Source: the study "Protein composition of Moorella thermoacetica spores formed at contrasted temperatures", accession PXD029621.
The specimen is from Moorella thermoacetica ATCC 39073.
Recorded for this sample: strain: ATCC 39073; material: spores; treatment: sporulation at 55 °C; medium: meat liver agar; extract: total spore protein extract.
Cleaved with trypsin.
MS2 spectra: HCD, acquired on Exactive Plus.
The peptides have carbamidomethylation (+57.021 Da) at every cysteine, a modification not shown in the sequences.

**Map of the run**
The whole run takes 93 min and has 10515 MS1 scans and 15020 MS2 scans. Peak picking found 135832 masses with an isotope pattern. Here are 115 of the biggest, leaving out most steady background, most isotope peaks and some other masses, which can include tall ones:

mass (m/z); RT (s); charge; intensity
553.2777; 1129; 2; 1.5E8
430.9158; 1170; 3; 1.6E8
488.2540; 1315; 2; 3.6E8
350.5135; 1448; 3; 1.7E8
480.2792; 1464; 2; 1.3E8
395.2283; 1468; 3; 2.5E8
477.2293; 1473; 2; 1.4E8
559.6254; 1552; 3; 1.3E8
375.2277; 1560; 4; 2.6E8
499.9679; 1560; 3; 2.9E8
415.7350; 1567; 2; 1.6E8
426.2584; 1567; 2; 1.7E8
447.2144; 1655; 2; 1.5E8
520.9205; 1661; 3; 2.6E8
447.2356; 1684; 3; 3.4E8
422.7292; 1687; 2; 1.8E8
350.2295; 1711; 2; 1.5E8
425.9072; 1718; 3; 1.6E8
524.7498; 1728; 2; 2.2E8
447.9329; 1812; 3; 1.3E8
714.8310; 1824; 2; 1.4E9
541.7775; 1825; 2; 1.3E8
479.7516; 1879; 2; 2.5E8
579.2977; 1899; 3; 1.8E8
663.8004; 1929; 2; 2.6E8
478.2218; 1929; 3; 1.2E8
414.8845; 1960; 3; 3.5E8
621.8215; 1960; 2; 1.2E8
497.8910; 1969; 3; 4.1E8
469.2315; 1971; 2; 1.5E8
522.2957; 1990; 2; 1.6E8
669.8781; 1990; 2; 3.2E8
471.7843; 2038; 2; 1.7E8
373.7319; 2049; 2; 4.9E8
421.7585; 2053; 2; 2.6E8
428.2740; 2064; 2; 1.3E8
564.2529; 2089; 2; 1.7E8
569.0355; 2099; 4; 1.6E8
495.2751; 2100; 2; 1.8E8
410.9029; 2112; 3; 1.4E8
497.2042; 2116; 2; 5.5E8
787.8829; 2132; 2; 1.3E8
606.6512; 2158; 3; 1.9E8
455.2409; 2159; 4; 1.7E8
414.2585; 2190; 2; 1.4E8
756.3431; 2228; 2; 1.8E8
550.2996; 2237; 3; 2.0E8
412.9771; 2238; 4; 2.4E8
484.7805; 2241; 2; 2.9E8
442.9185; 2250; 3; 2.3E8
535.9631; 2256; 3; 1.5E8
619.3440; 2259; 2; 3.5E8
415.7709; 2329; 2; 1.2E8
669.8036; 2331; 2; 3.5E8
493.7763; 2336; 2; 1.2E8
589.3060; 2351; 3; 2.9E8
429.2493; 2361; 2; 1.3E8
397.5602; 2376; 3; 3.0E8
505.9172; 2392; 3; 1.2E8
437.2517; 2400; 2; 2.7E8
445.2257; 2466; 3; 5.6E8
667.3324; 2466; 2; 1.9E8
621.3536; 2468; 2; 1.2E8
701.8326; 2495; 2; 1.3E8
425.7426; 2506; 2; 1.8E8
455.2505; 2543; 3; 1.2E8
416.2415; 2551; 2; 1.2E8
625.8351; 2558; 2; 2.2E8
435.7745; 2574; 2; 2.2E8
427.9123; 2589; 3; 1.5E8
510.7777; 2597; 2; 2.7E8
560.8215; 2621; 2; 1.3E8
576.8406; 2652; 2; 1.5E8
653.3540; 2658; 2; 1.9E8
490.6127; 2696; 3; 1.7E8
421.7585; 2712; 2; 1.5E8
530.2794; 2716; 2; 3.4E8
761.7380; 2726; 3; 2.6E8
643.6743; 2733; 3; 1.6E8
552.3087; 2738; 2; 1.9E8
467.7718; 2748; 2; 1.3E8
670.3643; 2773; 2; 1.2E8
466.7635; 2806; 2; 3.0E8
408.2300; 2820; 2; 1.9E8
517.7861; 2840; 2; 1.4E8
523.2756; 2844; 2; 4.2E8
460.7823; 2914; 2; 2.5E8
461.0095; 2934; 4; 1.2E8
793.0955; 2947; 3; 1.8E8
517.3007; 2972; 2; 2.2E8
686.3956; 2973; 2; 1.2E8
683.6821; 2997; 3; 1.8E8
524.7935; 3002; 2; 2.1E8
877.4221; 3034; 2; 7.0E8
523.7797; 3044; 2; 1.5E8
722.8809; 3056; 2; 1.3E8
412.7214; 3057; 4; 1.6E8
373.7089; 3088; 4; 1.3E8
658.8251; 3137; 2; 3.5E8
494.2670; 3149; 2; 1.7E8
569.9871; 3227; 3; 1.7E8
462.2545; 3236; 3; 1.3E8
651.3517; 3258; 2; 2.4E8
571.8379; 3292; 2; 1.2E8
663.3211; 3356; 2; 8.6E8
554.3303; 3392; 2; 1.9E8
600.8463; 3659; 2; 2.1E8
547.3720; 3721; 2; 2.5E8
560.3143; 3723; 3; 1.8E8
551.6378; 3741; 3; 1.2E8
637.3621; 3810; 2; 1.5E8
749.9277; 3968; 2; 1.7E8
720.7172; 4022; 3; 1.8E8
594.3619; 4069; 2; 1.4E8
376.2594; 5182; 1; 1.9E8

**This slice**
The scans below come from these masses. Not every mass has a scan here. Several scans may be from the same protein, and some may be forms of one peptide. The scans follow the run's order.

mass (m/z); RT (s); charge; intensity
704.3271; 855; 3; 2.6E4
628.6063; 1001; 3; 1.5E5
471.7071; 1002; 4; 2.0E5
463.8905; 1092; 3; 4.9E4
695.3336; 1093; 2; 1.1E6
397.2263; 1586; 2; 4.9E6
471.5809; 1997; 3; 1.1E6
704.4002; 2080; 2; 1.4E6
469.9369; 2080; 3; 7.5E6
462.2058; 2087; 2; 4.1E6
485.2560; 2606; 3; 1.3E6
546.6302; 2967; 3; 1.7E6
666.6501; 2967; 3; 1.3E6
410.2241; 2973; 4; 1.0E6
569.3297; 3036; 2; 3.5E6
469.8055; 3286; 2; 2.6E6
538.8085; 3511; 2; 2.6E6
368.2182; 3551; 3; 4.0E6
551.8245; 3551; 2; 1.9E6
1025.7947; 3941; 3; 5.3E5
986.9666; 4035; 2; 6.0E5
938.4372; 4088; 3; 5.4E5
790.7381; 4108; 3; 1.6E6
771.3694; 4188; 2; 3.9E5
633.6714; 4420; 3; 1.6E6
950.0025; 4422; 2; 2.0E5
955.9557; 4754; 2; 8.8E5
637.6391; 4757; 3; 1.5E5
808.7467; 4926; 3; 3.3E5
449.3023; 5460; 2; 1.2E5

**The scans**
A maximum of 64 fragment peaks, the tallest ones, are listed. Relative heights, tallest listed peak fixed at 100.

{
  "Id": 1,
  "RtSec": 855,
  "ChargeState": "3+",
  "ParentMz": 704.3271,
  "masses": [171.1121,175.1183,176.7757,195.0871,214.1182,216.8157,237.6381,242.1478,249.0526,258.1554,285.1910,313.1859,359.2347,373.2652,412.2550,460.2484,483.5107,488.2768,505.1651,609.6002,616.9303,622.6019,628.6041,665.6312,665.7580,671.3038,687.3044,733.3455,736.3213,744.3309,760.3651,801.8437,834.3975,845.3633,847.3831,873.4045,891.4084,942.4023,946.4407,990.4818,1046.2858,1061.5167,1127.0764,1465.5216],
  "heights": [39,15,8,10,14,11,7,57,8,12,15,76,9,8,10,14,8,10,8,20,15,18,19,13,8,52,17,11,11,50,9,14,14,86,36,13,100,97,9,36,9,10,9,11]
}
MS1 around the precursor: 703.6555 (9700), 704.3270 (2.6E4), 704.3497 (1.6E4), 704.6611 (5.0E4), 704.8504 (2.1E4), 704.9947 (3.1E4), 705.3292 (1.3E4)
Proposed peptide: VKGHSDNPENNRCDELAR, 99%
Fragment ions: 175.12 = y1, 359.23 = y3, 488.28 = y4, 687.30 = y11++, 744.33 = y12++, 801.84 = y13++, 845.36 = y14++, 942.40 = y16++, 628.60 = y16+++, 671.30 = y17+++, 285.19 = b3, 946.44 = b9-H2O

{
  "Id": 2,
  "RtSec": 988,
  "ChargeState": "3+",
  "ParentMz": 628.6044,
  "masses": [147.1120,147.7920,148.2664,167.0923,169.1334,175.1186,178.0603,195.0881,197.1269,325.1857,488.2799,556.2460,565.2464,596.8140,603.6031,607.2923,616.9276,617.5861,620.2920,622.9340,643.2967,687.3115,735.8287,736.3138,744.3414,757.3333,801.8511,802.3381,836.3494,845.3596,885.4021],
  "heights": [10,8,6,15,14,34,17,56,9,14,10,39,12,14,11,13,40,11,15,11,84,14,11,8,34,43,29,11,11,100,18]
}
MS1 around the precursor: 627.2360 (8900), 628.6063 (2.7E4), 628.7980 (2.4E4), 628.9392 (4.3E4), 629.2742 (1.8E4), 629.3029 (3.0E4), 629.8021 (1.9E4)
Against scan 1, this peptide measures about 227.17 Da lighter. Recurring here: scan 1's y1, y4, y11++, y12++, y13++ and y14++.
Proposed peptide: GHSDNPENNRCDELAR, 90%
Fragment ions: 175.12 = y1, 488.28 = y4, 687.31 = y11++, 744.34 = y12++, 801.85 = y13++, 845.36 = y14++, 195.09 = b2, 735.83 = y12-NH3++, 836.35 = y14-H2O++, 167.09 = a2, 622.93 = prec-NH3+++

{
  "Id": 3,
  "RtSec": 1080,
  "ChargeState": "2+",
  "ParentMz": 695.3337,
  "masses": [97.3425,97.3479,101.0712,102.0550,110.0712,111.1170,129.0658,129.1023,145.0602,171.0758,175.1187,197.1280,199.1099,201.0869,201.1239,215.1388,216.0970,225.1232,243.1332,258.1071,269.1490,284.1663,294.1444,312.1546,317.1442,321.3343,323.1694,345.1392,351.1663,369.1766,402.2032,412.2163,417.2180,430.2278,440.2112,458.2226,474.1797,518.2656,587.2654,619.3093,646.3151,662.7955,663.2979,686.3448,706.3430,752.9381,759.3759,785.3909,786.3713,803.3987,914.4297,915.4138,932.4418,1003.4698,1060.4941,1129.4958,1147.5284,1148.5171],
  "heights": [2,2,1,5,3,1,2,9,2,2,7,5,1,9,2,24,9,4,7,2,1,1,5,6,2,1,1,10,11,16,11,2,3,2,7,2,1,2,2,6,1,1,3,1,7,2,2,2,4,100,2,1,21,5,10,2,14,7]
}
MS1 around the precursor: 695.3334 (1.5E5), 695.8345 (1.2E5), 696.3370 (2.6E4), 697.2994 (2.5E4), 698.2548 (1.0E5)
Proposed peptide: ELSGAEPSTTNQR, 99%
Fragment ions: 175.12 = y1, 417.22 = y3, 518.27 = y4, 619.31 = y5, 706.34 = y6, 803.40 = y7, 402.20 = y7++, 932.44 = y8, 1003.47 = y9, 1060.49 = y10, 1147.53 = y11, 243.13 = b2, 458.22 = b5, 587.27 = b6, 785.39 = y7-H2O, 786.37 = y7-NH3, 914.43 = y8-H2O, 915.41 = y8-NH3, 225.12 = b2-H2O, 312.15 = b3-H2O, 369.18 = b4-H2O, 440.21 = b5-H2O, 102.06 = a1, 215.14 = a2, 430.23 = a5, 129.07 = int. GA, 145.06 = int. SG, 201.09 = int. AE, 201.12 = int. LS, 216.10 = int. TN, 258.11 = int. GAE, 317.14 = int. TTN, 345.14 = int. SGAE, 101.07 = imm(Q)

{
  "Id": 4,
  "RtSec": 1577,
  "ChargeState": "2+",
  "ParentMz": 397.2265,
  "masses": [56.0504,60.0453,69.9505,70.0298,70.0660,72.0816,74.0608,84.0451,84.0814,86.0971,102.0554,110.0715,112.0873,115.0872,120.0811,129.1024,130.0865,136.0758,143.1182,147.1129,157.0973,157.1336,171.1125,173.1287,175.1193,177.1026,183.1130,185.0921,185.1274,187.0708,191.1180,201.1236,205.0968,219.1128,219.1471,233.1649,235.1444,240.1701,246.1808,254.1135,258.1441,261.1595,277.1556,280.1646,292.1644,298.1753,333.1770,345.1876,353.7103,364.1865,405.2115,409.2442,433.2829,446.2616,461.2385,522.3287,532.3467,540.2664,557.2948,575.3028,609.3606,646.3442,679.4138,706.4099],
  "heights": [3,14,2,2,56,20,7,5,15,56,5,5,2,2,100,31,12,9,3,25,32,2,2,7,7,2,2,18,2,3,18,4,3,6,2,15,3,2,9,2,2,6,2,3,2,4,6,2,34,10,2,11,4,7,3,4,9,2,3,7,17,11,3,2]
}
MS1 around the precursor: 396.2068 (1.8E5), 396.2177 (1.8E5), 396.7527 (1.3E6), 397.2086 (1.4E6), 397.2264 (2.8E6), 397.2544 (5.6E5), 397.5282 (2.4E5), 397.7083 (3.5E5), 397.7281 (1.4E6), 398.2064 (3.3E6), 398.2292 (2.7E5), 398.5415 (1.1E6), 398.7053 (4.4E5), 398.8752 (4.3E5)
Proposed peptide: SPSIYVK, 99%
Fragment ions: 147.11 = y1, 246.18 = y2, 409.24 = y3, 522.33 = y4, 609.36 = y5, 706.41 = y6, 353.71 = y6++, 185.09 = b2, 129.10 = y1-H2O, 130.09 = y1-NH3, 254.11 = b3-H2O, 60.05 = a1, 157.10 = a2, 173.13 = int. SI-CO, 183.11 = int. SI-H2O, 201.12 = int. SI, 277.16 = int. IY, 280.16 = int. PSI-H2O, 298.18 = int. PSI, 364.19 = int. SIY, 461.24 = int. PSIY, 70.07 = imm(P), 72.08 = imm(V), 84.08 = imm(K-NH3), 86.10 = imm(L/I), 136.08 = imm(Y)

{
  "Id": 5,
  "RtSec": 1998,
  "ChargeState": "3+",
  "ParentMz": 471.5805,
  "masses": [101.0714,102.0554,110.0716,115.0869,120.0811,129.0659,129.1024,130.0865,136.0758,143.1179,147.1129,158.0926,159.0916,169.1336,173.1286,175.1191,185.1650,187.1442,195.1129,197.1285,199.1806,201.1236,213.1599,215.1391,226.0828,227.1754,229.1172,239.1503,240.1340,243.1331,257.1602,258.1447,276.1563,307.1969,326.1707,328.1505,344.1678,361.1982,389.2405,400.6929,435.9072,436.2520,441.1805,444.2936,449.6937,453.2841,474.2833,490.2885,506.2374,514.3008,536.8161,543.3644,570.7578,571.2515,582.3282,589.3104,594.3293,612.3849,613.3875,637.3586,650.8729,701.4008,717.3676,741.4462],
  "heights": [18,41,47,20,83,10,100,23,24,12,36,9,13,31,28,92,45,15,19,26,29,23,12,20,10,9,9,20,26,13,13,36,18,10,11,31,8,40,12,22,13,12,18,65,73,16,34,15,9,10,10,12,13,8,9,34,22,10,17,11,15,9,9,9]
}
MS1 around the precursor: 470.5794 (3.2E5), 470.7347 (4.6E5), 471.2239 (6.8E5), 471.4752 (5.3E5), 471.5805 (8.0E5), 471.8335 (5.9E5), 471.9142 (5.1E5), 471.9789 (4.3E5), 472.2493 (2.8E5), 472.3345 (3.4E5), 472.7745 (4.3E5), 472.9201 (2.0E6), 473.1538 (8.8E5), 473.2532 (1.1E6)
Proposed peptide: KQPVENQDLWR, 99%
Fragment ions: 175.12 = y1, 361.20 = y2, 474.28 = y3, 589.31 = y4, 717.37 = y5, 257.16 = b2, 453.28 = b4, 582.33 = b5, 158.09 = y1-NH3, 344.17 = y2-NH3, 239.15 = b2-H2O, 240.13 = b2-NH3, 120.08 = b2-H2O++, 436.25 = b4-NH3, 326.17 = int. PVE, 101.07 = imm(Q), 102.06 = imm(E), 159.09 = imm(W)

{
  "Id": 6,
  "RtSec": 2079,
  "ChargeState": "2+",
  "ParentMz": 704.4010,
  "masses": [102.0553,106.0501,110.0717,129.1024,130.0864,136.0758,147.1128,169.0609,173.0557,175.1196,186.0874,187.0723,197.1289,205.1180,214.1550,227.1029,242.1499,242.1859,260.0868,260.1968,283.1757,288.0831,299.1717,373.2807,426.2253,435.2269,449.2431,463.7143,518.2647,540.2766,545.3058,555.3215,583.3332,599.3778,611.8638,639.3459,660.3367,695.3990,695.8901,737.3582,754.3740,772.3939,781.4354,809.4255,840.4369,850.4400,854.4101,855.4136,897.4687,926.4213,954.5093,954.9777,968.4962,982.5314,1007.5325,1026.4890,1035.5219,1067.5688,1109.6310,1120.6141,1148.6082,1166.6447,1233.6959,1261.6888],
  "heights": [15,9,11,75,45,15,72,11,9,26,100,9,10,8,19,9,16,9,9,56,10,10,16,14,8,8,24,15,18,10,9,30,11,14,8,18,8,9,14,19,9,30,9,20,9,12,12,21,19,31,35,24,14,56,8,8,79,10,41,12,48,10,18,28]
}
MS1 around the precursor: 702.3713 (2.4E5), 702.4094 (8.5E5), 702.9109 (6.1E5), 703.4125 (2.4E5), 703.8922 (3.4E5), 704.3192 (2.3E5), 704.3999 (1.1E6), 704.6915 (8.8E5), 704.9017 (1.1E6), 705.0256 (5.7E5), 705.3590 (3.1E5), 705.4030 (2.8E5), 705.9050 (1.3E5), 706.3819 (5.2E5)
Proposed peptide: ANLPQREPEILK, 99%
Fragment ions: 147.11 = y1, 260.20 = y2, 373.28 = y3, 599.38 = y5, 1109.63 = y9, 555.32 = y9++, 611.86 = y10++, 186.09 = b2, 299.17 = b3, 809.43 = b7, 1035.52 = b9, 518.26 = b9++, 1148.61 = b10, 1261.69 = b11, 129.10 = y1-H2O, 130.09 = y1-NH3, 242.19 = y2-H2O, 169.06 = b2-NH3, 781.44 = a7, 1007.53 = a9, 1120.61 = a10, 1233.70 = a11, 695.40 = prec-H2O++, 695.89 = prec-NH3++, 227.10 = int. EP, 737.36 = int. PQREPE, 102.06 = imm(E)

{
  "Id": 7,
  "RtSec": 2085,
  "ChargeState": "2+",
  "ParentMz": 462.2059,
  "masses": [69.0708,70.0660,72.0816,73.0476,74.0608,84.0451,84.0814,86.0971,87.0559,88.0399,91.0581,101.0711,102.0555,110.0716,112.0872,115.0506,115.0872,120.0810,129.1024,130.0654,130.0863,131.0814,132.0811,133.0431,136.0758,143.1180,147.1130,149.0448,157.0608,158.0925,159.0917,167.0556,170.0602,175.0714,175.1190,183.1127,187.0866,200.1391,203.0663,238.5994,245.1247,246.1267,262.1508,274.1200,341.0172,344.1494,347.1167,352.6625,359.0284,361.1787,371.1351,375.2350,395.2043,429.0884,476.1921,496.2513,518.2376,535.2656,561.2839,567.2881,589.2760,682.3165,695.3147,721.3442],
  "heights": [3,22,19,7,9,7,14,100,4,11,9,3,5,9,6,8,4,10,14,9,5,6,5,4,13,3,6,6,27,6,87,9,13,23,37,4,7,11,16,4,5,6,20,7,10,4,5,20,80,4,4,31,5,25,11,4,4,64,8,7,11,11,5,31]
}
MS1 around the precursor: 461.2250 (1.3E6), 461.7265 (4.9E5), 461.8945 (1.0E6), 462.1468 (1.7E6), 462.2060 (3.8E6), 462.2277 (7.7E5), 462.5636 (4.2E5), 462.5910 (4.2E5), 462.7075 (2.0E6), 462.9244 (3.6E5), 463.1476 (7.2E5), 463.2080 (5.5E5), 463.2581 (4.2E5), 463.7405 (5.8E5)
Proposed peptide: SDWCISR, 99%
Fragment ions: 175.12 = y1, 262.15 = y2, 375.24 = y3, 535.27 = y4, 721.34 = y5, 361.18 = y5++, 203.07 = b2, 158.09 = y1-NH3, 245.12 = y2-NH3, 518.24 = y4-NH3, 352.66 = y5-NH3++, 371.14 = b3-H2O, 175.07 = a2, 246.13 = int. CI-CO, 274.12 = int. CI, 347.12 = int. WC, 86.10 = imm(L/I), 88.04 = imm(D), 112.09 = imm(R-NH3), 133.04 = imm(C(cam)), 159.09 = imm(W)

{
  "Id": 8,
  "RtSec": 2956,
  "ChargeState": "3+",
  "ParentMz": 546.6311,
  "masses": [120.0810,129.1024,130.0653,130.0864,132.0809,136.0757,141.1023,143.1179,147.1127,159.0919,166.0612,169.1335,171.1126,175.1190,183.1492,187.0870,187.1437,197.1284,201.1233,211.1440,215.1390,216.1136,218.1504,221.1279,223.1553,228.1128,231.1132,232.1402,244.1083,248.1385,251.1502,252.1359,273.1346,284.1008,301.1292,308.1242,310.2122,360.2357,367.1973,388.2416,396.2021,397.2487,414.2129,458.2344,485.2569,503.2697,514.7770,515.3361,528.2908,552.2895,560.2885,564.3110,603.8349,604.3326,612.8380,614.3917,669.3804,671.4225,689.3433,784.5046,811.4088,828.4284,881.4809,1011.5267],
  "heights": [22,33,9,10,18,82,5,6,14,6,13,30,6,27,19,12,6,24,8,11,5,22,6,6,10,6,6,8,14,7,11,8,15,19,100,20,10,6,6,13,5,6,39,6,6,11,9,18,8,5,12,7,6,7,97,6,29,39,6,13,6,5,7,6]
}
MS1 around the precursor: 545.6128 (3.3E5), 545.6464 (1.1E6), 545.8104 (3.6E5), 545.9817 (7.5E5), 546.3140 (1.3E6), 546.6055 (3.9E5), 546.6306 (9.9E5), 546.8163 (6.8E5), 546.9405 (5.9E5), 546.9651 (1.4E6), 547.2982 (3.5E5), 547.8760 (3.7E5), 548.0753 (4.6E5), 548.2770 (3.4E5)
Proposed peptide: YHLPVLSPLDDRGR, 99%
Fragment ions: 175.12 = y1, 232.14 = y2, 388.24 = y3, 503.27 = y4, 252.14 = y4++, 828.43 = y7, 458.23 = y8++, 514.78 = y9++, 564.31 = y10++, 612.84 = y11++, 669.38 = y12++, 301.13 = b2, 414.21 = b3, 485.26 = y4-H2O, 811.41 = y7-NH3, 1011.53 = y9-NH3, 603.83 = y11-H2O++, 396.20 = b3-H2O, 273.13 = a2, 169.13 = int. PV-CO, 183.15 = int. LP-CO, 197.13 = int. PV, 201.12 = int. LS, 211.14 = int. LP, 223.16 = int. HL-CO, 251.15 = int. HL, 310.21 = int. LPV, 136.08 = imm(Y), 604.33 = y11-H2O++ M+1

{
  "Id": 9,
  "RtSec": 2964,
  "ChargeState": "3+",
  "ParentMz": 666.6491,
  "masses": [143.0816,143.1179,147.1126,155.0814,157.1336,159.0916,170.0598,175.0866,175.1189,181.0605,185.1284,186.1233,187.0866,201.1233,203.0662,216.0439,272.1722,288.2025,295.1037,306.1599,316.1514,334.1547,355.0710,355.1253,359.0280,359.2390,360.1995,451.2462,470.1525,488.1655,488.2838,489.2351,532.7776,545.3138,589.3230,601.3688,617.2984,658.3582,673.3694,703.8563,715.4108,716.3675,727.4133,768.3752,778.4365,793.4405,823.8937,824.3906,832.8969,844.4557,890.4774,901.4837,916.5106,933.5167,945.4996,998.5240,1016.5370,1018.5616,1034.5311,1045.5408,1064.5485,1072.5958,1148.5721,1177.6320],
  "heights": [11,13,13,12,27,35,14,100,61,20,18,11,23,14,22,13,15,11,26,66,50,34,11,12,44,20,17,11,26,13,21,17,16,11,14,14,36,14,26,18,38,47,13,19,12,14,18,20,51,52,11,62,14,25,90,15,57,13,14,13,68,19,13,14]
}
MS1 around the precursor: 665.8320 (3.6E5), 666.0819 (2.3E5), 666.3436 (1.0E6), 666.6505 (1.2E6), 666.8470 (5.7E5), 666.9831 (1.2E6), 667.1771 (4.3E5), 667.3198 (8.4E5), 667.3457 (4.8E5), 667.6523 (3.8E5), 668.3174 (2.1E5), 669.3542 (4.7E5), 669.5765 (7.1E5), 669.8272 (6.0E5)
Proposed peptide: FWEENDIYGKVQEANR, 99%
Fragment ions: 175.12 = y1, 360.20 = y3, 617.30 = y5, 716.37 = y6, 844.46 = y7, 901.48 = y8, 451.25 = y8++, 1064.55 = y9, 532.78 = y9++, 1177.63 = y10, 589.32 = y10++, 703.86 = y12++, 768.38 = y13++, 832.90 = y14++, 334.15 = b2, 823.89 = y14-H2O++, 824.39 = y14-NH3++, 306.16 = a2, 186.12 = int. GK, 488.17 = int. EEND, 159.09 = imm(W)

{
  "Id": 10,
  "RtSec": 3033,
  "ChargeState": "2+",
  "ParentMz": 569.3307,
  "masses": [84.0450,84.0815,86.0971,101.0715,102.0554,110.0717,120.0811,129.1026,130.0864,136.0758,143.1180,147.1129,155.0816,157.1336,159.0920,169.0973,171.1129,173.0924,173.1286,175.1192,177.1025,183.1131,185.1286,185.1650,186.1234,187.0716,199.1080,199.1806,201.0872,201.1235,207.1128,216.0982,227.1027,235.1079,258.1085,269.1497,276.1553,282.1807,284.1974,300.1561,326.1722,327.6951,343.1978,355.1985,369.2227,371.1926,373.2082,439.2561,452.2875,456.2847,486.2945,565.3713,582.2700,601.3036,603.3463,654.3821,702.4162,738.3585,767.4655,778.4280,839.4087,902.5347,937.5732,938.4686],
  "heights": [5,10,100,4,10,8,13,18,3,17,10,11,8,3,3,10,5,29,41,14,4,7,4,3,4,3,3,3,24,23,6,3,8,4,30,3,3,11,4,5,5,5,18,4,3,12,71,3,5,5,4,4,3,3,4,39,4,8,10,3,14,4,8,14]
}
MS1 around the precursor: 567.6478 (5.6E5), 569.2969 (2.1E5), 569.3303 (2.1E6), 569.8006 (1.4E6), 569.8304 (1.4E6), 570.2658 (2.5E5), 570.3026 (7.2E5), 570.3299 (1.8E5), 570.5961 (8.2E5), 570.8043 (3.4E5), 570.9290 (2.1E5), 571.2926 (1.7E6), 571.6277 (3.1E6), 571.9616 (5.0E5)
Proposed peptide: AEGLLPAIPEK, 99%
Fragment ions: 147.11 = y1, 276.16 = y2, 373.21 = y3, 486.29 = y4, 654.38 = y6, 327.70 = y6++, 767.47 = y7, 937.57 = y9, 201.09 = b2, 258.11 = b3, 371.19 = b4, 129.10 = y1-H2O, 130.09 = y1-NH3, 355.20 = y3-H2O, 173.09 = a2, 343.20 = a4, 143.12 = int. GL-CO, 157.13 = int. AI-CO, 169.10 = int. PA, 171.11 = int. GL, 185.13 = int. AI, 187.07 = int. EG, 199.11 = int. PE-CO, 227.10 = int. PE, 282.18 = int. LPA, 284.20 = int. GLL, 300.16 = int. EGL, 84.05 = imm(E-H2O), 84.08 = imm(K-NH3), 86.10 = imm(L/I), 102.06 = imm(E)

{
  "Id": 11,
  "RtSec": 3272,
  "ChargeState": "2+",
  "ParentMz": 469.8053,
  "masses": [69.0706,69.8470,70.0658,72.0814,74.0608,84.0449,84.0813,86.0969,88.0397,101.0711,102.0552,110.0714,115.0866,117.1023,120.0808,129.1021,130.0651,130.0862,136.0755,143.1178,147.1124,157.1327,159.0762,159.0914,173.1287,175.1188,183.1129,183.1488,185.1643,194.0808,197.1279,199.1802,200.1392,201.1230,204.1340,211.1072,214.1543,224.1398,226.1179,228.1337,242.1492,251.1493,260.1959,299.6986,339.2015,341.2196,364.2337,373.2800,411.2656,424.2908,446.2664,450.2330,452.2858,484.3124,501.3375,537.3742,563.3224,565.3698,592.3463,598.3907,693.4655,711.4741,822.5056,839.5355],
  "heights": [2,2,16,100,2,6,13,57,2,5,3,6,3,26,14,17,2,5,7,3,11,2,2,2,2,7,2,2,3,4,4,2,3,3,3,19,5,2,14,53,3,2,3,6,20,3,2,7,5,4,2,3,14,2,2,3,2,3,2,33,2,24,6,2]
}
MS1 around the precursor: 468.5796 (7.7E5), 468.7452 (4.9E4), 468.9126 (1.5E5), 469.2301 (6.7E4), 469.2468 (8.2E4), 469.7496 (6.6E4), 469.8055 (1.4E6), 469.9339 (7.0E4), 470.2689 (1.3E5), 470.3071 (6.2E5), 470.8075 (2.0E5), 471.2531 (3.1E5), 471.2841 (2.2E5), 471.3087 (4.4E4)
Proposed peptide: VQLPQLLK, 99%
Fragment ions: 147.11 = y1, 260.20 = y2, 373.28 = y3, 501.34 = y4, 598.39 = y5, 299.70 = y5++, 711.47 = y6, 839.54 = y7, 228.13 = b2, 341.22 = b3, 129.10 = y1-H2O, 130.09 = y1-NH3, 484.31 = y4-NH3, 822.51 = y7-NH3, 211.11 = b2-NH3, 200.14 = a2, 214.15 = int. QL-CO, 226.12 = int. PQ, 242.15 = int. QL, 339.20 = int. QLP, 452.29 = int. LPQL, 70.07 = imm(P), 72.08 = imm(V), 84.04 = imm(Q-NH3), 84.08 = imm(K-NH3), 86.10 = imm(L/I), 101.07 = imm(Q)

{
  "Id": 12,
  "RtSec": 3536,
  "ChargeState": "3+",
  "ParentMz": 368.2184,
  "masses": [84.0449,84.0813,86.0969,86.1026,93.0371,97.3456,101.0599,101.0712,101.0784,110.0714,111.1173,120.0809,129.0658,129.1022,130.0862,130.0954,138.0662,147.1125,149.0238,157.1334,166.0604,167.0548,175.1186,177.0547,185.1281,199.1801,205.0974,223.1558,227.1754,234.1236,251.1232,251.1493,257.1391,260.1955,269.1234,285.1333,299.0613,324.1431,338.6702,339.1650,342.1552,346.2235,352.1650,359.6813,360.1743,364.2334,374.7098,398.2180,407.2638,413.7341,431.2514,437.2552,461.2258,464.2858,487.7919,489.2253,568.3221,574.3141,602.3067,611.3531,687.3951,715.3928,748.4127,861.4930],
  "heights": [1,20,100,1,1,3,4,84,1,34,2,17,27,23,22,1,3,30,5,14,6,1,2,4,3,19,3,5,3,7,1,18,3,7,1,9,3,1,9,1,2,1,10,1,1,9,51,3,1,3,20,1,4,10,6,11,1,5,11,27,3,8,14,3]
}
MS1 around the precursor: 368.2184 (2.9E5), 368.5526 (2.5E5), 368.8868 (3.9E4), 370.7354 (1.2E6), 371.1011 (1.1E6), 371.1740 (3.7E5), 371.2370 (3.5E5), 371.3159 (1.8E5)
Proposed peptide: GALLHFGFIK, 99%
Fragment ions: 147.11 = y1, 260.20 = y2, 407.26 = y3, 464.29 = y4, 611.35 = y5, 748.41 = y6, 374.71 = y6++, 861.49 = y7, 431.25 = y7++, 487.79 = y8++, 129.07 = b2, 129.10 = y1-H2O, 130.09 = y1-NH3, 101.07 = a2, 157.13 = int. AL-CO, 185.13 = int. AL, 199.18 = int. LL-CO, 205.10 = int. FG, 223.16 = int. LH-CO, 227.18 = int. LL, 251.15 = int. LH, 257.14 = int. HF-CO, 285.13 = int. HF, 342.16 = int. HFG, 352.17 = int. FGF, 364.23 = int. LLH, 398.22 = int. LHF, 489.23 = int. HFGF, 84.08 = imm(K-NH3), 86.10 = imm(L/I), 110.07 = imm(H), 120.08 = imm(F)

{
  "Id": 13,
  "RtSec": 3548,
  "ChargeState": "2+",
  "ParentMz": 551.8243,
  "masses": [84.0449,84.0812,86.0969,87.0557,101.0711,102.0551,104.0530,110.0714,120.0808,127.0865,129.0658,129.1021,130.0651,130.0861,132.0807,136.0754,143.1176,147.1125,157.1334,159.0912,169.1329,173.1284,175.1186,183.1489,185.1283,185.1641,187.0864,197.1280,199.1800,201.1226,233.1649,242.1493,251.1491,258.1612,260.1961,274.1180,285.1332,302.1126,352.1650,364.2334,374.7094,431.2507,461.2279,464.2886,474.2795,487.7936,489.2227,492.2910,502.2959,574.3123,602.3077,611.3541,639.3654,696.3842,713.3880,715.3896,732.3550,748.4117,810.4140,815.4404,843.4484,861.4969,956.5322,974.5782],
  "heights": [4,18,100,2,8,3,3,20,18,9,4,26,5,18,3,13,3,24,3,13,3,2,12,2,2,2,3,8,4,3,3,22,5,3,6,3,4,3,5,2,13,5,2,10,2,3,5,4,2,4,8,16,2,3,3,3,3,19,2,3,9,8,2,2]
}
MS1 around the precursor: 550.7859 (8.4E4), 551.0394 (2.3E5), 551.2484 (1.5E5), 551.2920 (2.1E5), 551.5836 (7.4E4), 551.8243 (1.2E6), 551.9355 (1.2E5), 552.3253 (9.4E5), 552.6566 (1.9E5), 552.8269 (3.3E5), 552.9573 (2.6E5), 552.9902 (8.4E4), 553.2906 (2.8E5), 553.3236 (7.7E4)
Same neutral mass as scan 12, at another charge and at about the same time. Shared peaks include scan 12's y2, y4, y5, y6, y6++, y7, y7++ and y8++.
Proposed peptide: GALLHFGFIK, 99%
Fragment ions: 147.11 = y1, 260.20 = y2, 464.29 = y4, 611.35 = y5, 748.41 = y6, 374.71 = y6++, 861.50 = y7, 431.25 = y7++, 974.58 = y8, 487.79 = y8++, 129.07 = b2, 242.15 = b3, 492.29 = b5, 639.37 = b6, 696.38 = b7, 843.45 = b8, 956.53 = b9, 129.10 = y1-H2O, 130.09 = y1-NH3, 474.28 = b5-H2O, 101.07 = a2, 157.13 = int. AL-CO, 185.13 = int. AL, 251.15 = int. LH, 285.13 = int. HF, 352.17 = int. FGF, 364.23 = int. LLH, 489.22 = int. HFGF, 84.08 = imm(K-NH3), 86.10 = imm(L/I), 110.07 = imm(H), 120.08 = imm(F)

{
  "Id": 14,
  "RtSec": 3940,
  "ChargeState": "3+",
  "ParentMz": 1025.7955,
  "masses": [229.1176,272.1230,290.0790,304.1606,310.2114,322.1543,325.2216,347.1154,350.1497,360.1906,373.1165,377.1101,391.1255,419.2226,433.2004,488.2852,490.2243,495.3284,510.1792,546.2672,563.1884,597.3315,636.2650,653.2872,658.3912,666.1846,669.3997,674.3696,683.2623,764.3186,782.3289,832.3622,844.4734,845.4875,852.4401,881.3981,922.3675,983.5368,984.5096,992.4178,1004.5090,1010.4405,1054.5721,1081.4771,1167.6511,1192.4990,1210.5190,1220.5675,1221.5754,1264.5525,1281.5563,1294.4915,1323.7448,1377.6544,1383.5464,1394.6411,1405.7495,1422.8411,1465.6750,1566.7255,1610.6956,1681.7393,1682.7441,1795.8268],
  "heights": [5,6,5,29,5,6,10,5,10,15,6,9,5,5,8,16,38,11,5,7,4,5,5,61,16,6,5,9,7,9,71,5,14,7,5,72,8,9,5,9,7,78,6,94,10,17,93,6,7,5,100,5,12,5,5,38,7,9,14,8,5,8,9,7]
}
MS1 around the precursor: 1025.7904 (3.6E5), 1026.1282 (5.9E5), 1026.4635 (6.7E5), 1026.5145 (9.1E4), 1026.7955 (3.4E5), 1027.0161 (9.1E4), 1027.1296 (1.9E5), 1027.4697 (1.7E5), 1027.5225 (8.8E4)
Proposed peptide: GLKPVYWCTDCETALAEAEVEYGEER, 99%
Fragment ions: 304.16 = y2, 433.20 = y3, 490.22 = y4, 653.29 = y5, 782.33 = y6, 881.40 = y7, 1010.44 = y8, 1081.48 = y9, 1210.52 = y10, 1281.56 = y11, 1394.64 = y12, 1465.68 = y13, 1566.73 = y14, 495.33 = b5, 658.39 = b6, 844.47 = b7, 1004.51 = b8, 1220.57 = b10, 1610.70 = b13, 1681.74 = b14, 636.27 = y5-NH3, 764.32 = y6-H2O, 1192.50 = y10-H2O, 832.36 = b14-H2O++, 229.12 = int. EV, 272.12 = int. AEA, 290.08 = int. CE, 322.15 = int. YW-CO, 325.22 = int. KPV, 347.12 = int. WC, 350.15 = int. YW, 360.19 = int. PVY, 373.12 = int. CET-H2O, 377.11 = int. CTD, 391.13 = int. CET, 488.29 = int. KPVY, 510.18 = int. YWC, 546.27 = int. PVYW, 563.19 = int. WCTD, 1221.58 = b10 M+1, 1682.74 = b14 M+1

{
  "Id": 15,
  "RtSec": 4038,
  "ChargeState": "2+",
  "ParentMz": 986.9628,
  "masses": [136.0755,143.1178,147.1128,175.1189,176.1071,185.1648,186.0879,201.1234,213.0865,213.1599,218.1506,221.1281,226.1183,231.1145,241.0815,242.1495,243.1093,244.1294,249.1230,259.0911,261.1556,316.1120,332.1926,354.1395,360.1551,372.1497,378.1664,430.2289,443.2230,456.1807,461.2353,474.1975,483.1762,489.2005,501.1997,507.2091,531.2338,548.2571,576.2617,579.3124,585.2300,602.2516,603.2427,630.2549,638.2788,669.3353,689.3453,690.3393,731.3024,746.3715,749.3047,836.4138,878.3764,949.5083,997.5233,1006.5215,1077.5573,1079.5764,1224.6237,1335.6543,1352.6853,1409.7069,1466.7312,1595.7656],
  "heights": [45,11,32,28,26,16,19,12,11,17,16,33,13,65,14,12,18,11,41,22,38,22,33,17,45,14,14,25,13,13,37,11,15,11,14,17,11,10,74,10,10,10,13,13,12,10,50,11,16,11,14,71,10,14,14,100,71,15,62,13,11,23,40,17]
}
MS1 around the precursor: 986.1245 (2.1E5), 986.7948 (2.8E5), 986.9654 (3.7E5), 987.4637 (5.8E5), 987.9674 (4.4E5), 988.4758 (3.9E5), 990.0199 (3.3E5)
Proposed peptide: FTEEGGQFAGLFIDEANK, 90%
Fragment ions: 147.11 = y1, 261.16 = y2, 332.19 = y3, 461.24 = y4, 576.26 = y5, 689.35 = y6, 836.41 = y7, 1006.52 = y9, 1077.56 = y10, 1224.62 = y11, 1352.69 = y12, 1409.71 = y13, 1466.73 = y14, 1595.77 = y15, 249.12 = b2, 378.17 = b3, 507.21 = b4, 749.30 = b7, 244.13 = y2-NH3, 443.22 = y4-H2O, 1335.65 = y12-NH3, 231.11 = b2-H2O, 360.16 = b3-H2O, 489.20 = b4-H2O, 603.24 = b6-H2O, 731.30 = b7-H2O, 221.13 = a2, 186.09 = int. GQ, 241.08 = int. EE-H2O, 242.15 = int. AGL, 243.11 = int. GGQ, 259.09 = int. EE, 316.11 = int. EEG, 372.15 = int. EGGQ

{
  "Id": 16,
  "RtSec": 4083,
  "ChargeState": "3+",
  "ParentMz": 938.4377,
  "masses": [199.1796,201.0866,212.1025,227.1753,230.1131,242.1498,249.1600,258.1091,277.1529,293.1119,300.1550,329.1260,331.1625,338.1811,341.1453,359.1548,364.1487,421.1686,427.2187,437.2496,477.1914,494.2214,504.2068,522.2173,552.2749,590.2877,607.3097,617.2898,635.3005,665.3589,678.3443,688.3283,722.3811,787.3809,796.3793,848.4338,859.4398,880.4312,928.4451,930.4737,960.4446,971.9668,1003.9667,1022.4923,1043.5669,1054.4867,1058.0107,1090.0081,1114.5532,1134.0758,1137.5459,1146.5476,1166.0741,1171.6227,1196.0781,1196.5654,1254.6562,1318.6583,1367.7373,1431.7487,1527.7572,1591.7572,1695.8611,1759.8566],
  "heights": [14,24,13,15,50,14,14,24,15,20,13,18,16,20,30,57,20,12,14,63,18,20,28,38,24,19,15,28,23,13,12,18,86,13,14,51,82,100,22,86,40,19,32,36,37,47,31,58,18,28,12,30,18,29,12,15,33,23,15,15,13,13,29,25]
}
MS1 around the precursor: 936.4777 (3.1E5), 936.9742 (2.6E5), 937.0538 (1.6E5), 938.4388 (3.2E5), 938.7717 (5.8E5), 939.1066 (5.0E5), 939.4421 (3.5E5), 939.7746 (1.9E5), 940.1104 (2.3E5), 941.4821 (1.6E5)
Proposed peptide: TGAEYLATSCPACLM(ox)QLAHGLDVYR, 99%
Fragment ions: 338.18 = y2, 437.25 = y3, 552.27 = y4, 665.36 = y5, 722.38 = y6, 859.44 = y7, 930.47 = y8, 1043.57 = y9, 1171.62 = y10, 1318.66 = y11, 1431.75 = y12, 1591.76 = y13, 796.38 = y13++, 1759.86 = y15, 880.43 = y15++, 960.44 = y16++, 1003.97 = y17++, 1054.49 = y18++, 1090.01 = y19++, 1146.55 = y20++, 230.11 = b3, 359.15 = b4, 522.22 = b5, 635.30 = b6, 1254.66 = y11-CH4SO, 1367.74 = y12-CH4SO, 787.38 = y13-H2O++, 1695.86 = y15-CH4SO, 848.43 = y15-CH4SO++, 928.45 = y16-CH4SO++, 971.97 = y17-CH4SO++, 1022.49 = y18-CH4SO++, 1058.01 = y19-CH4SO++, 1114.55 = y20-CH4SO++, 1137.55 = y20-H2O++, 212.10 = b3-H2O, 341.15 = b4-H2O, 504.21 = b5-H2O, 617.29 = b6-H2O, 688.33 = b7-H2O, 331.16 = a4, 494.22 = a5, 607.31 = a6, 201.09 = int. AE, 242.15 = int. QL, 249.16 = int. YL-CO, 258.11 = int. GAE, 277.15 = int. YL, 293.11 = int. EY, 329.13 = int. CPA, 364.15 = int. AEY, 421.17 = int. GAEY

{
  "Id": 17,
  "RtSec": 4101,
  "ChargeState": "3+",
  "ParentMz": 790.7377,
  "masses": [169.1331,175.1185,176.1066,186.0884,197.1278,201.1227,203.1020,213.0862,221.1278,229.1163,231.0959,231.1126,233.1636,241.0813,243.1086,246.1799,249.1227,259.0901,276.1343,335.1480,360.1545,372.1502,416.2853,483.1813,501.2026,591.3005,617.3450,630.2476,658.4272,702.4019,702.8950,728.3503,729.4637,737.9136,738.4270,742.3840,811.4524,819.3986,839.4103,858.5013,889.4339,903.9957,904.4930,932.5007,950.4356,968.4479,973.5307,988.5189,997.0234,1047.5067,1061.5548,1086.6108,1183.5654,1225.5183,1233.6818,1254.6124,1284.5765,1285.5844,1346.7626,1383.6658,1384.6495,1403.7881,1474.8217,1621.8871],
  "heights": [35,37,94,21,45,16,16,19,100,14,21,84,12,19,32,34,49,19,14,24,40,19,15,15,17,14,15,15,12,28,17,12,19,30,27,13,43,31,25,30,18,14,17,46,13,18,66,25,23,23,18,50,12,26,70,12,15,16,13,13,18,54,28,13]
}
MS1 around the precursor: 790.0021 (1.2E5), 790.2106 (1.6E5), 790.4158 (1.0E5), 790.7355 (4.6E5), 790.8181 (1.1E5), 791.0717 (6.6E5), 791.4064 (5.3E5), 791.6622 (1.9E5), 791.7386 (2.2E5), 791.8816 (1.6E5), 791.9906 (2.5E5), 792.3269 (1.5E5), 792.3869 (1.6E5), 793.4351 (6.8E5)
Against scan 15, this peptide measures about 397.28 Da heavier. The peaks in common include that scan's b2. Moved by the same mass: scan 15's y2 to 658.43 (y6 here), y3 to 729.46 (y7 here), y4 to 858.50 (y8 here), y5 to 973.53 (y9 here), y6 to 1086.61 (y10 here).
Proposed peptide: FTEEGGQFAGLFIDEANKAVVK, 99%
Fragment ions: 246.18 = y2, 416.29 = y4, 658.43 = y6, 729.46 = y7, 858.50 = y8, 973.53 = y9, 1086.61 = y10, 1233.68 = y11, 617.35 = y11++, 1346.76 = y12, 1403.79 = y13, 702.40 = y13++, 1474.82 = y14, 737.91 = y14++, 1621.89 = y15, 811.45 = y15++, 904.00 = y17++, 932.50 = y18++, 997.02 = y19++, 1061.55 = y20++, 249.12 = b2, 1284.58 = b12, 988.52 = y19-NH3++, 231.11 = b2-H2O, 360.15 = b3-H2O, 221.13 = a2, 186.09 = int. GQ, 201.12 = int. ID-CO, 203.10 = int. TE-CO, 213.09 = int. TE-H2O, 229.12 = int. ID, 231.10 = int. TE, 241.08 = int. EE-H2O, 243.11 = int. GGQ, 259.09 = int. EE, 276.13 = int. QF, 372.15 = int. EGGQ, 904.49 = y17++ M+1, 1285.58 = b12 M+1

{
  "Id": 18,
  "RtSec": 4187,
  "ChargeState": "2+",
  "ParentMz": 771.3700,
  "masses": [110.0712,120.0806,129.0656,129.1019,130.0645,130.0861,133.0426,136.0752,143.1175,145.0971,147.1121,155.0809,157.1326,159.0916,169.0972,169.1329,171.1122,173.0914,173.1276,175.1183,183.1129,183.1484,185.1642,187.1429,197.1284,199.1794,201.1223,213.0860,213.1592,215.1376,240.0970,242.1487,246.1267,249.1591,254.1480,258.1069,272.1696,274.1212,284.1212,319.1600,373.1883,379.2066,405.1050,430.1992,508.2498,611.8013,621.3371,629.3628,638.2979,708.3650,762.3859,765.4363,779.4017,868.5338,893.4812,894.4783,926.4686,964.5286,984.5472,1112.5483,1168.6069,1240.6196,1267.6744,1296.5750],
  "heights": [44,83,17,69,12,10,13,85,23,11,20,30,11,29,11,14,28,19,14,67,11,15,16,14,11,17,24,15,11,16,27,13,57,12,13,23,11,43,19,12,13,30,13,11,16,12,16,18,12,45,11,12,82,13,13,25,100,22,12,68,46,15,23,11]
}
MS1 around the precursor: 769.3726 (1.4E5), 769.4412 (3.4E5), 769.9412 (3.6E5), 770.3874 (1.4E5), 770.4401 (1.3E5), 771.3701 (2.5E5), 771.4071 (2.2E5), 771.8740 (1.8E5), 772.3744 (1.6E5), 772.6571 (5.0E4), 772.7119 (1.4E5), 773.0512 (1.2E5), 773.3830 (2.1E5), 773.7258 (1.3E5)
Proposed peptide: ATEQWFASIEGFR, 99%
Fragment ions: 175.12 = y1, 379.21 = y3, 508.25 = y4, 621.34 = y5, 708.37 = y6, 779.40 = y7, 926.47 = y8, 1112.55 = y9, 173.09 = b2, 611.80 = y10-H2O++, 155.08 = b2-H2O, 284.12 = b3-H2O, 145.10 = a2, 173.13 = int. SI-CO, 183.11 = int. SI-H2O, 201.12 = int. SI, 240.10 = int. EQ-H2O, 258.11 = int. EQ, 120.08 = imm(F), 159.09 = imm(W)

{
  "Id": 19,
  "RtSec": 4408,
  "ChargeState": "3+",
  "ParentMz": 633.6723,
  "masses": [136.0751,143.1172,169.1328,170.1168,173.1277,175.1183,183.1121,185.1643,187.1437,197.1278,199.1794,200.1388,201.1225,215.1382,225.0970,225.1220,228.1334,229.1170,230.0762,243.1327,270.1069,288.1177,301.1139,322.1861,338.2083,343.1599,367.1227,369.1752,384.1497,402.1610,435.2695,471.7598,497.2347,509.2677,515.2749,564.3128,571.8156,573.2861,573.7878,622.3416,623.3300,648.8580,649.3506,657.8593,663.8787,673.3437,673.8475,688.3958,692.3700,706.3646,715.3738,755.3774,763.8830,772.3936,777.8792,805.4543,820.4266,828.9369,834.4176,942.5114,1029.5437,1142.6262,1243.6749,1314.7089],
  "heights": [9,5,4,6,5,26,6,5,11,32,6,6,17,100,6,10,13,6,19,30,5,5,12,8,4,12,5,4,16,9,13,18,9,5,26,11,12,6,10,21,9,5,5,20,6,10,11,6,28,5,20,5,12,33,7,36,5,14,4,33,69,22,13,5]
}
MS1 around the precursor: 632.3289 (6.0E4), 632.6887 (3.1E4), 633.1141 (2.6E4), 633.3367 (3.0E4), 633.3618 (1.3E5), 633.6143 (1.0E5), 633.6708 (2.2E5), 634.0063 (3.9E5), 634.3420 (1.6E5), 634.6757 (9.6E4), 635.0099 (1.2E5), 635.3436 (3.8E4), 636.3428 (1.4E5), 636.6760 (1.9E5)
Proposed peptide: EIINDATISHLQELFR, 99%
Fragment ions: 175.12 = y1, 322.19 = y2, 435.27 = y3, 564.31 = y4, 692.37 = y5, 805.45 = y6, 942.51 = y7, 471.76 = y7++, 1029.54 = y8, 515.27 = y8++, 1142.63 = y9, 571.82 = y9++, 1243.67 = y10, 622.34 = y10++, 1314.71 = y11, 657.86 = y11++, 715.37 = y12++, 772.39 = y13++, 828.94 = y14++, 243.13 = b2, 648.86 = y11-H2O++, 649.35 = y11-NH3++, 706.36 = y12-H2O++, 763.88 = y13-NH3++, 820.43 = y14-NH3++, 225.12 = b2-H2O, 338.21 = b3-H2O, 215.14 = a2, 173.13 = int. IS-CO, 183.11 = int. IS-H2O, 200.14 = int. IN-CO, 201.12 = int. IS, 225.10 = int. SH, 228.13 = int. IN, 230.08 = int. ND, 270.11 = int. DAT-H2O, 288.12 = int. DAT, 301.11 = int. NDA, 343.16 = int. IND, 402.16 = int. NDAT

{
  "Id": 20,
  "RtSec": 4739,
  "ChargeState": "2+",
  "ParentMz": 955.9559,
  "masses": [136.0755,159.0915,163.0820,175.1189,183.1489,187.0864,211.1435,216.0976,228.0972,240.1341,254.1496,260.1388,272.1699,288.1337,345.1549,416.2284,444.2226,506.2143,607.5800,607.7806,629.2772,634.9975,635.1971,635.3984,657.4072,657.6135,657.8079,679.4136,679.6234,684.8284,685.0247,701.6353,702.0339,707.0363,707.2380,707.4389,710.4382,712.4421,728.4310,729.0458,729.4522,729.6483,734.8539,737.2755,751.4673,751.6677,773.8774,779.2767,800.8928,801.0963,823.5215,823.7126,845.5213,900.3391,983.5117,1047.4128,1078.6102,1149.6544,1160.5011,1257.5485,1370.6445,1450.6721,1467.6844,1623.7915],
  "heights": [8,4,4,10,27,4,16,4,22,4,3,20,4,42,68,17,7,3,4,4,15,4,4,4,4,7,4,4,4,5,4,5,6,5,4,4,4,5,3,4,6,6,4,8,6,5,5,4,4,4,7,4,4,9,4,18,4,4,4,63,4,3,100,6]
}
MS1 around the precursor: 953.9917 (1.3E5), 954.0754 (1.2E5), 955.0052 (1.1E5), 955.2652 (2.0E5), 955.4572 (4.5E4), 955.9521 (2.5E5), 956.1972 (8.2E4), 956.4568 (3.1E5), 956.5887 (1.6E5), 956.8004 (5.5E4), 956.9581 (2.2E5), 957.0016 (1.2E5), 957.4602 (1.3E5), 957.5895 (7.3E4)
Proposed peptide: TWGVPIPIFYCANCGR, 99%
Fragment ions: 175.12 = y1, 506.21 = y4, 737.28 = y6, 900.34 = y7, 1047.41 = y8, 1160.50 = y9, 1257.55 = y10, 629.28 = y10++, 1370.64 = y11, 1467.68 = y12, 288.13 = b2, 345.15 = b3, 444.22 = b4, 1450.67 = y12-NH3, 260.14 = a2, 416.23 = a4, 183.15 = int. PI-CO, 211.14 = int. PI, 254.15 = int. GVP, 136.08 = imm(Y), 159.09 = imm(W)

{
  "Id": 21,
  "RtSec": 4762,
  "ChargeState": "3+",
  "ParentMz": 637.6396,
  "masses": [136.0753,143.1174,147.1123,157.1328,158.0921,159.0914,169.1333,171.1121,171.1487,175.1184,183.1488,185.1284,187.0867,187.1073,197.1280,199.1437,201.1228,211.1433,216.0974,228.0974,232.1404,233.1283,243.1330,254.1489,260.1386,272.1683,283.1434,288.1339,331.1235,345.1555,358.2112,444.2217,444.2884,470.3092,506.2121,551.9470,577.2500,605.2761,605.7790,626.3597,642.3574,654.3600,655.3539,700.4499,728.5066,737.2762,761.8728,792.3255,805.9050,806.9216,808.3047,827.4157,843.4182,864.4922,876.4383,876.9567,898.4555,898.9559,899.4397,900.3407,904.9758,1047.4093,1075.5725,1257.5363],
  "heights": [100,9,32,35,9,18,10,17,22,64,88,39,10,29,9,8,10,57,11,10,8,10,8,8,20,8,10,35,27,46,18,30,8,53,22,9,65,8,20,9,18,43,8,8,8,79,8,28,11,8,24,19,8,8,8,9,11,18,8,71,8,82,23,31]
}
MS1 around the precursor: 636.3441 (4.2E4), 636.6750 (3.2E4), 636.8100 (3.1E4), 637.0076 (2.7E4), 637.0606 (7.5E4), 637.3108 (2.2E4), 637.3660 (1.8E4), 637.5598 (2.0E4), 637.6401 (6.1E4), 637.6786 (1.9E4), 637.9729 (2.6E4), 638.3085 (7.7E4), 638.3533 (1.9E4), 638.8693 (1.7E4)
Same neutral mass as scan 20, at another charge and at about the same time. The peaks in common include that scan's b3, b4, y1, y4, y6, y7, y8 and y10.
Proposed peptide: TWGVPIPIFYCANCGR, 99%
Fragment ions: 175.12 = y1, 232.14 = y2, 506.21 = y4, 577.25 = y5, 737.28 = y6, 900.34 = y7, 1047.41 = y8, 1257.54 = y10, 288.13 = b2, 345.16 = b3, 444.22 = b4, 654.36 = b6, 864.49 = b8, 158.09 = y1-NH3, 260.14 = a2, 626.36 = a6, 169.13 = int. VP-CO, 183.15 = int. PI-CO, 197.13 = int. VP, 211.14 = int. PI, 254.15 = int. GVP, 358.21 = int. PIF, 136.08 = imm(Y), 159.09 = imm(W)

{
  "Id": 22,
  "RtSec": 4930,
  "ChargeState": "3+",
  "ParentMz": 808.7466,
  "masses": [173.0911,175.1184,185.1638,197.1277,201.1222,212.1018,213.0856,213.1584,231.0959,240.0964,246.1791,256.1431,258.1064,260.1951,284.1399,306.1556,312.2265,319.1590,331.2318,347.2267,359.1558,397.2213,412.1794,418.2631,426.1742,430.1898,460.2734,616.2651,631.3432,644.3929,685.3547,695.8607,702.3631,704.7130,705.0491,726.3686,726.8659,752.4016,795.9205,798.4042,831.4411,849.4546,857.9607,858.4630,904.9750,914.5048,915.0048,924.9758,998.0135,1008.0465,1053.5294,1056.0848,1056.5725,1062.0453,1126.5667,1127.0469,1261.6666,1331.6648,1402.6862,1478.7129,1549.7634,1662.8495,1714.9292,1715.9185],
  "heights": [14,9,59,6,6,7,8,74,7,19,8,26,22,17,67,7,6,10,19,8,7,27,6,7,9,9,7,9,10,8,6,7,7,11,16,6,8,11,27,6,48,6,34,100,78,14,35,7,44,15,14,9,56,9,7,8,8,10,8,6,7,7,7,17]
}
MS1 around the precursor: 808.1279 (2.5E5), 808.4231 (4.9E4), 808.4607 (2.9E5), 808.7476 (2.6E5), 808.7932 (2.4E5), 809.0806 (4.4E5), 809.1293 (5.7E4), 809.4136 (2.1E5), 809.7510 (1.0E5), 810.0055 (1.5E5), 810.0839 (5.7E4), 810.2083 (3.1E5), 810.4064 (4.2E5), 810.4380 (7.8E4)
Proposed peptide: ATEQWFASIEGFRQEALEAIK, 99%
Fragment ions: 260.20 = y2, 331.23 = y3, 460.27 = y4, 644.39 = y6, 631.34 = y11++, 695.86 = y12++, 752.40 = y13++, 795.92 = y14++, 831.44 = y15++, 904.98 = y16++, 998.01 = y17++, 1062.05 = y18++, 1126.57 = y19++, 173.09 = b2, 430.19 = b4, 616.27 = b5, 1053.53 = y18-NH3++, 412.18 = b4-H2O, 359.16 = int. TEQ

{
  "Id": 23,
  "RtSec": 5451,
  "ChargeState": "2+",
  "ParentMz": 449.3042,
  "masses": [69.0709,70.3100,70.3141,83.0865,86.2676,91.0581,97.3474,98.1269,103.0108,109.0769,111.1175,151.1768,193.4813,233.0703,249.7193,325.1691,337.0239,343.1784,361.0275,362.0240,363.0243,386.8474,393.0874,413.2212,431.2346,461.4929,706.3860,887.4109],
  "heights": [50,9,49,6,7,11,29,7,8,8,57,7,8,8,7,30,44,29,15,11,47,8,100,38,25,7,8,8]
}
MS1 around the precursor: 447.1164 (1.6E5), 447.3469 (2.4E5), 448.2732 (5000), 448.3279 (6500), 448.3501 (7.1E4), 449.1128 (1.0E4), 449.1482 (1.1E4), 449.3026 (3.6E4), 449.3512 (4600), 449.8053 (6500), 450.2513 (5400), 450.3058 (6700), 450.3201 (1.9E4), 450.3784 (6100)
Proposed peptide: unknown

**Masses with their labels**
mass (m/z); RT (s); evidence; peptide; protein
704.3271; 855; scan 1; VKGHSDNPENNRCDELAR; rnhA
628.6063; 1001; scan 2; GHSDNPENNRCDELAR; rnhA
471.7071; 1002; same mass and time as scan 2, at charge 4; GHSDNPENNRCDELAR; rnhA
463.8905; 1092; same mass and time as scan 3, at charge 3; ELSGAEPSTTNQR; rnhA
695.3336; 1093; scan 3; ELSGAEPSTTNQR; rnhA
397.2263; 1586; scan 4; SPSIYVK; ileS
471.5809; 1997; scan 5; KQPVENQDLWR; rnhA
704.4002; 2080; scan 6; ANLPQREPEILK; ileS
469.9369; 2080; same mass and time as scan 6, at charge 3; ANLPQREPEILK; ileS
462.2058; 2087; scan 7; SDWCISR; ileS
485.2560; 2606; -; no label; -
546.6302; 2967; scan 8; YHLPVLSPLDDRGR; ileS
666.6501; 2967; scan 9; FWEENDIYGKVQEANR; ileS
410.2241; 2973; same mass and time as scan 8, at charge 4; YHLPVLSPLDDRGR; ileS
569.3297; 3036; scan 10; AEGLLPAIPEK; Glycolate oxidase iron-sulfur subunit (Q2RMG1)
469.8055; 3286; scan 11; VQLPQLLK; Glycolate oxidase iron-sulfur subunit (Q2RMG1)
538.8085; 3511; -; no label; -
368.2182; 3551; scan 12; GALLHFGFIK; ileS
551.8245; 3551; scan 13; GALLHFGFIK; ileS
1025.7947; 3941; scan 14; GLKPVYWCTDCETALAEAEVEYGEER; ileS
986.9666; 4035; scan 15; FTEEGGQFAGLFIDEANK; ileS
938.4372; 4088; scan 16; TGAEYLATSCPACLM(ox)QLAHGLDVYR; Glycolate oxidase iron-sulfur subunit (Q2RMG1)
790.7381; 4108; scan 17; FTEEGGQFAGLFIDEANKAVVK; ileS
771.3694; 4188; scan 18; ATEQWFASIEGFR; ileS
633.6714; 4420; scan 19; EIINDATISHLQELFR; ileS
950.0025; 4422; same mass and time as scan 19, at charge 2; EIINDATISHLQELFR; ileS
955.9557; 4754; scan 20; TWGVPIPIFYCANCGR; ileS
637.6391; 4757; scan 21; TWGVPIPIFYCANCGR; ileS
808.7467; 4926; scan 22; ATEQWFASIEGFRQEALEAIK; ileS
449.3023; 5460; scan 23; no label; -

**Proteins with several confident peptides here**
- Scans 1, 2, 3 and 5: 4 peptides of Ribonuclease H (rnhA, Q2RKU0). These scans cover residues 33-45, 95-105 and 121-138 of its 152 residues.
- Scans 4, 6, 7, 8, 9, 12, 13, 14, 15, 17, 18, 19, 20, 21 and 22: 13 peptides of Isoleucine--tRNA ligase (ileS, Q2RK59). These scans cover residues 18-45, 180-212, 341-376, 382-391, 408-428, 449-455 and 458-489 of its 930 residues.
- Scans 10, 11 and 16: 3 peptides of Glycolate oxidase iron-sulfur subunit (Moth_0039, Q2RMG1). These scans cover residues 153-163, 167-174 and 379-403 of its 431 residues.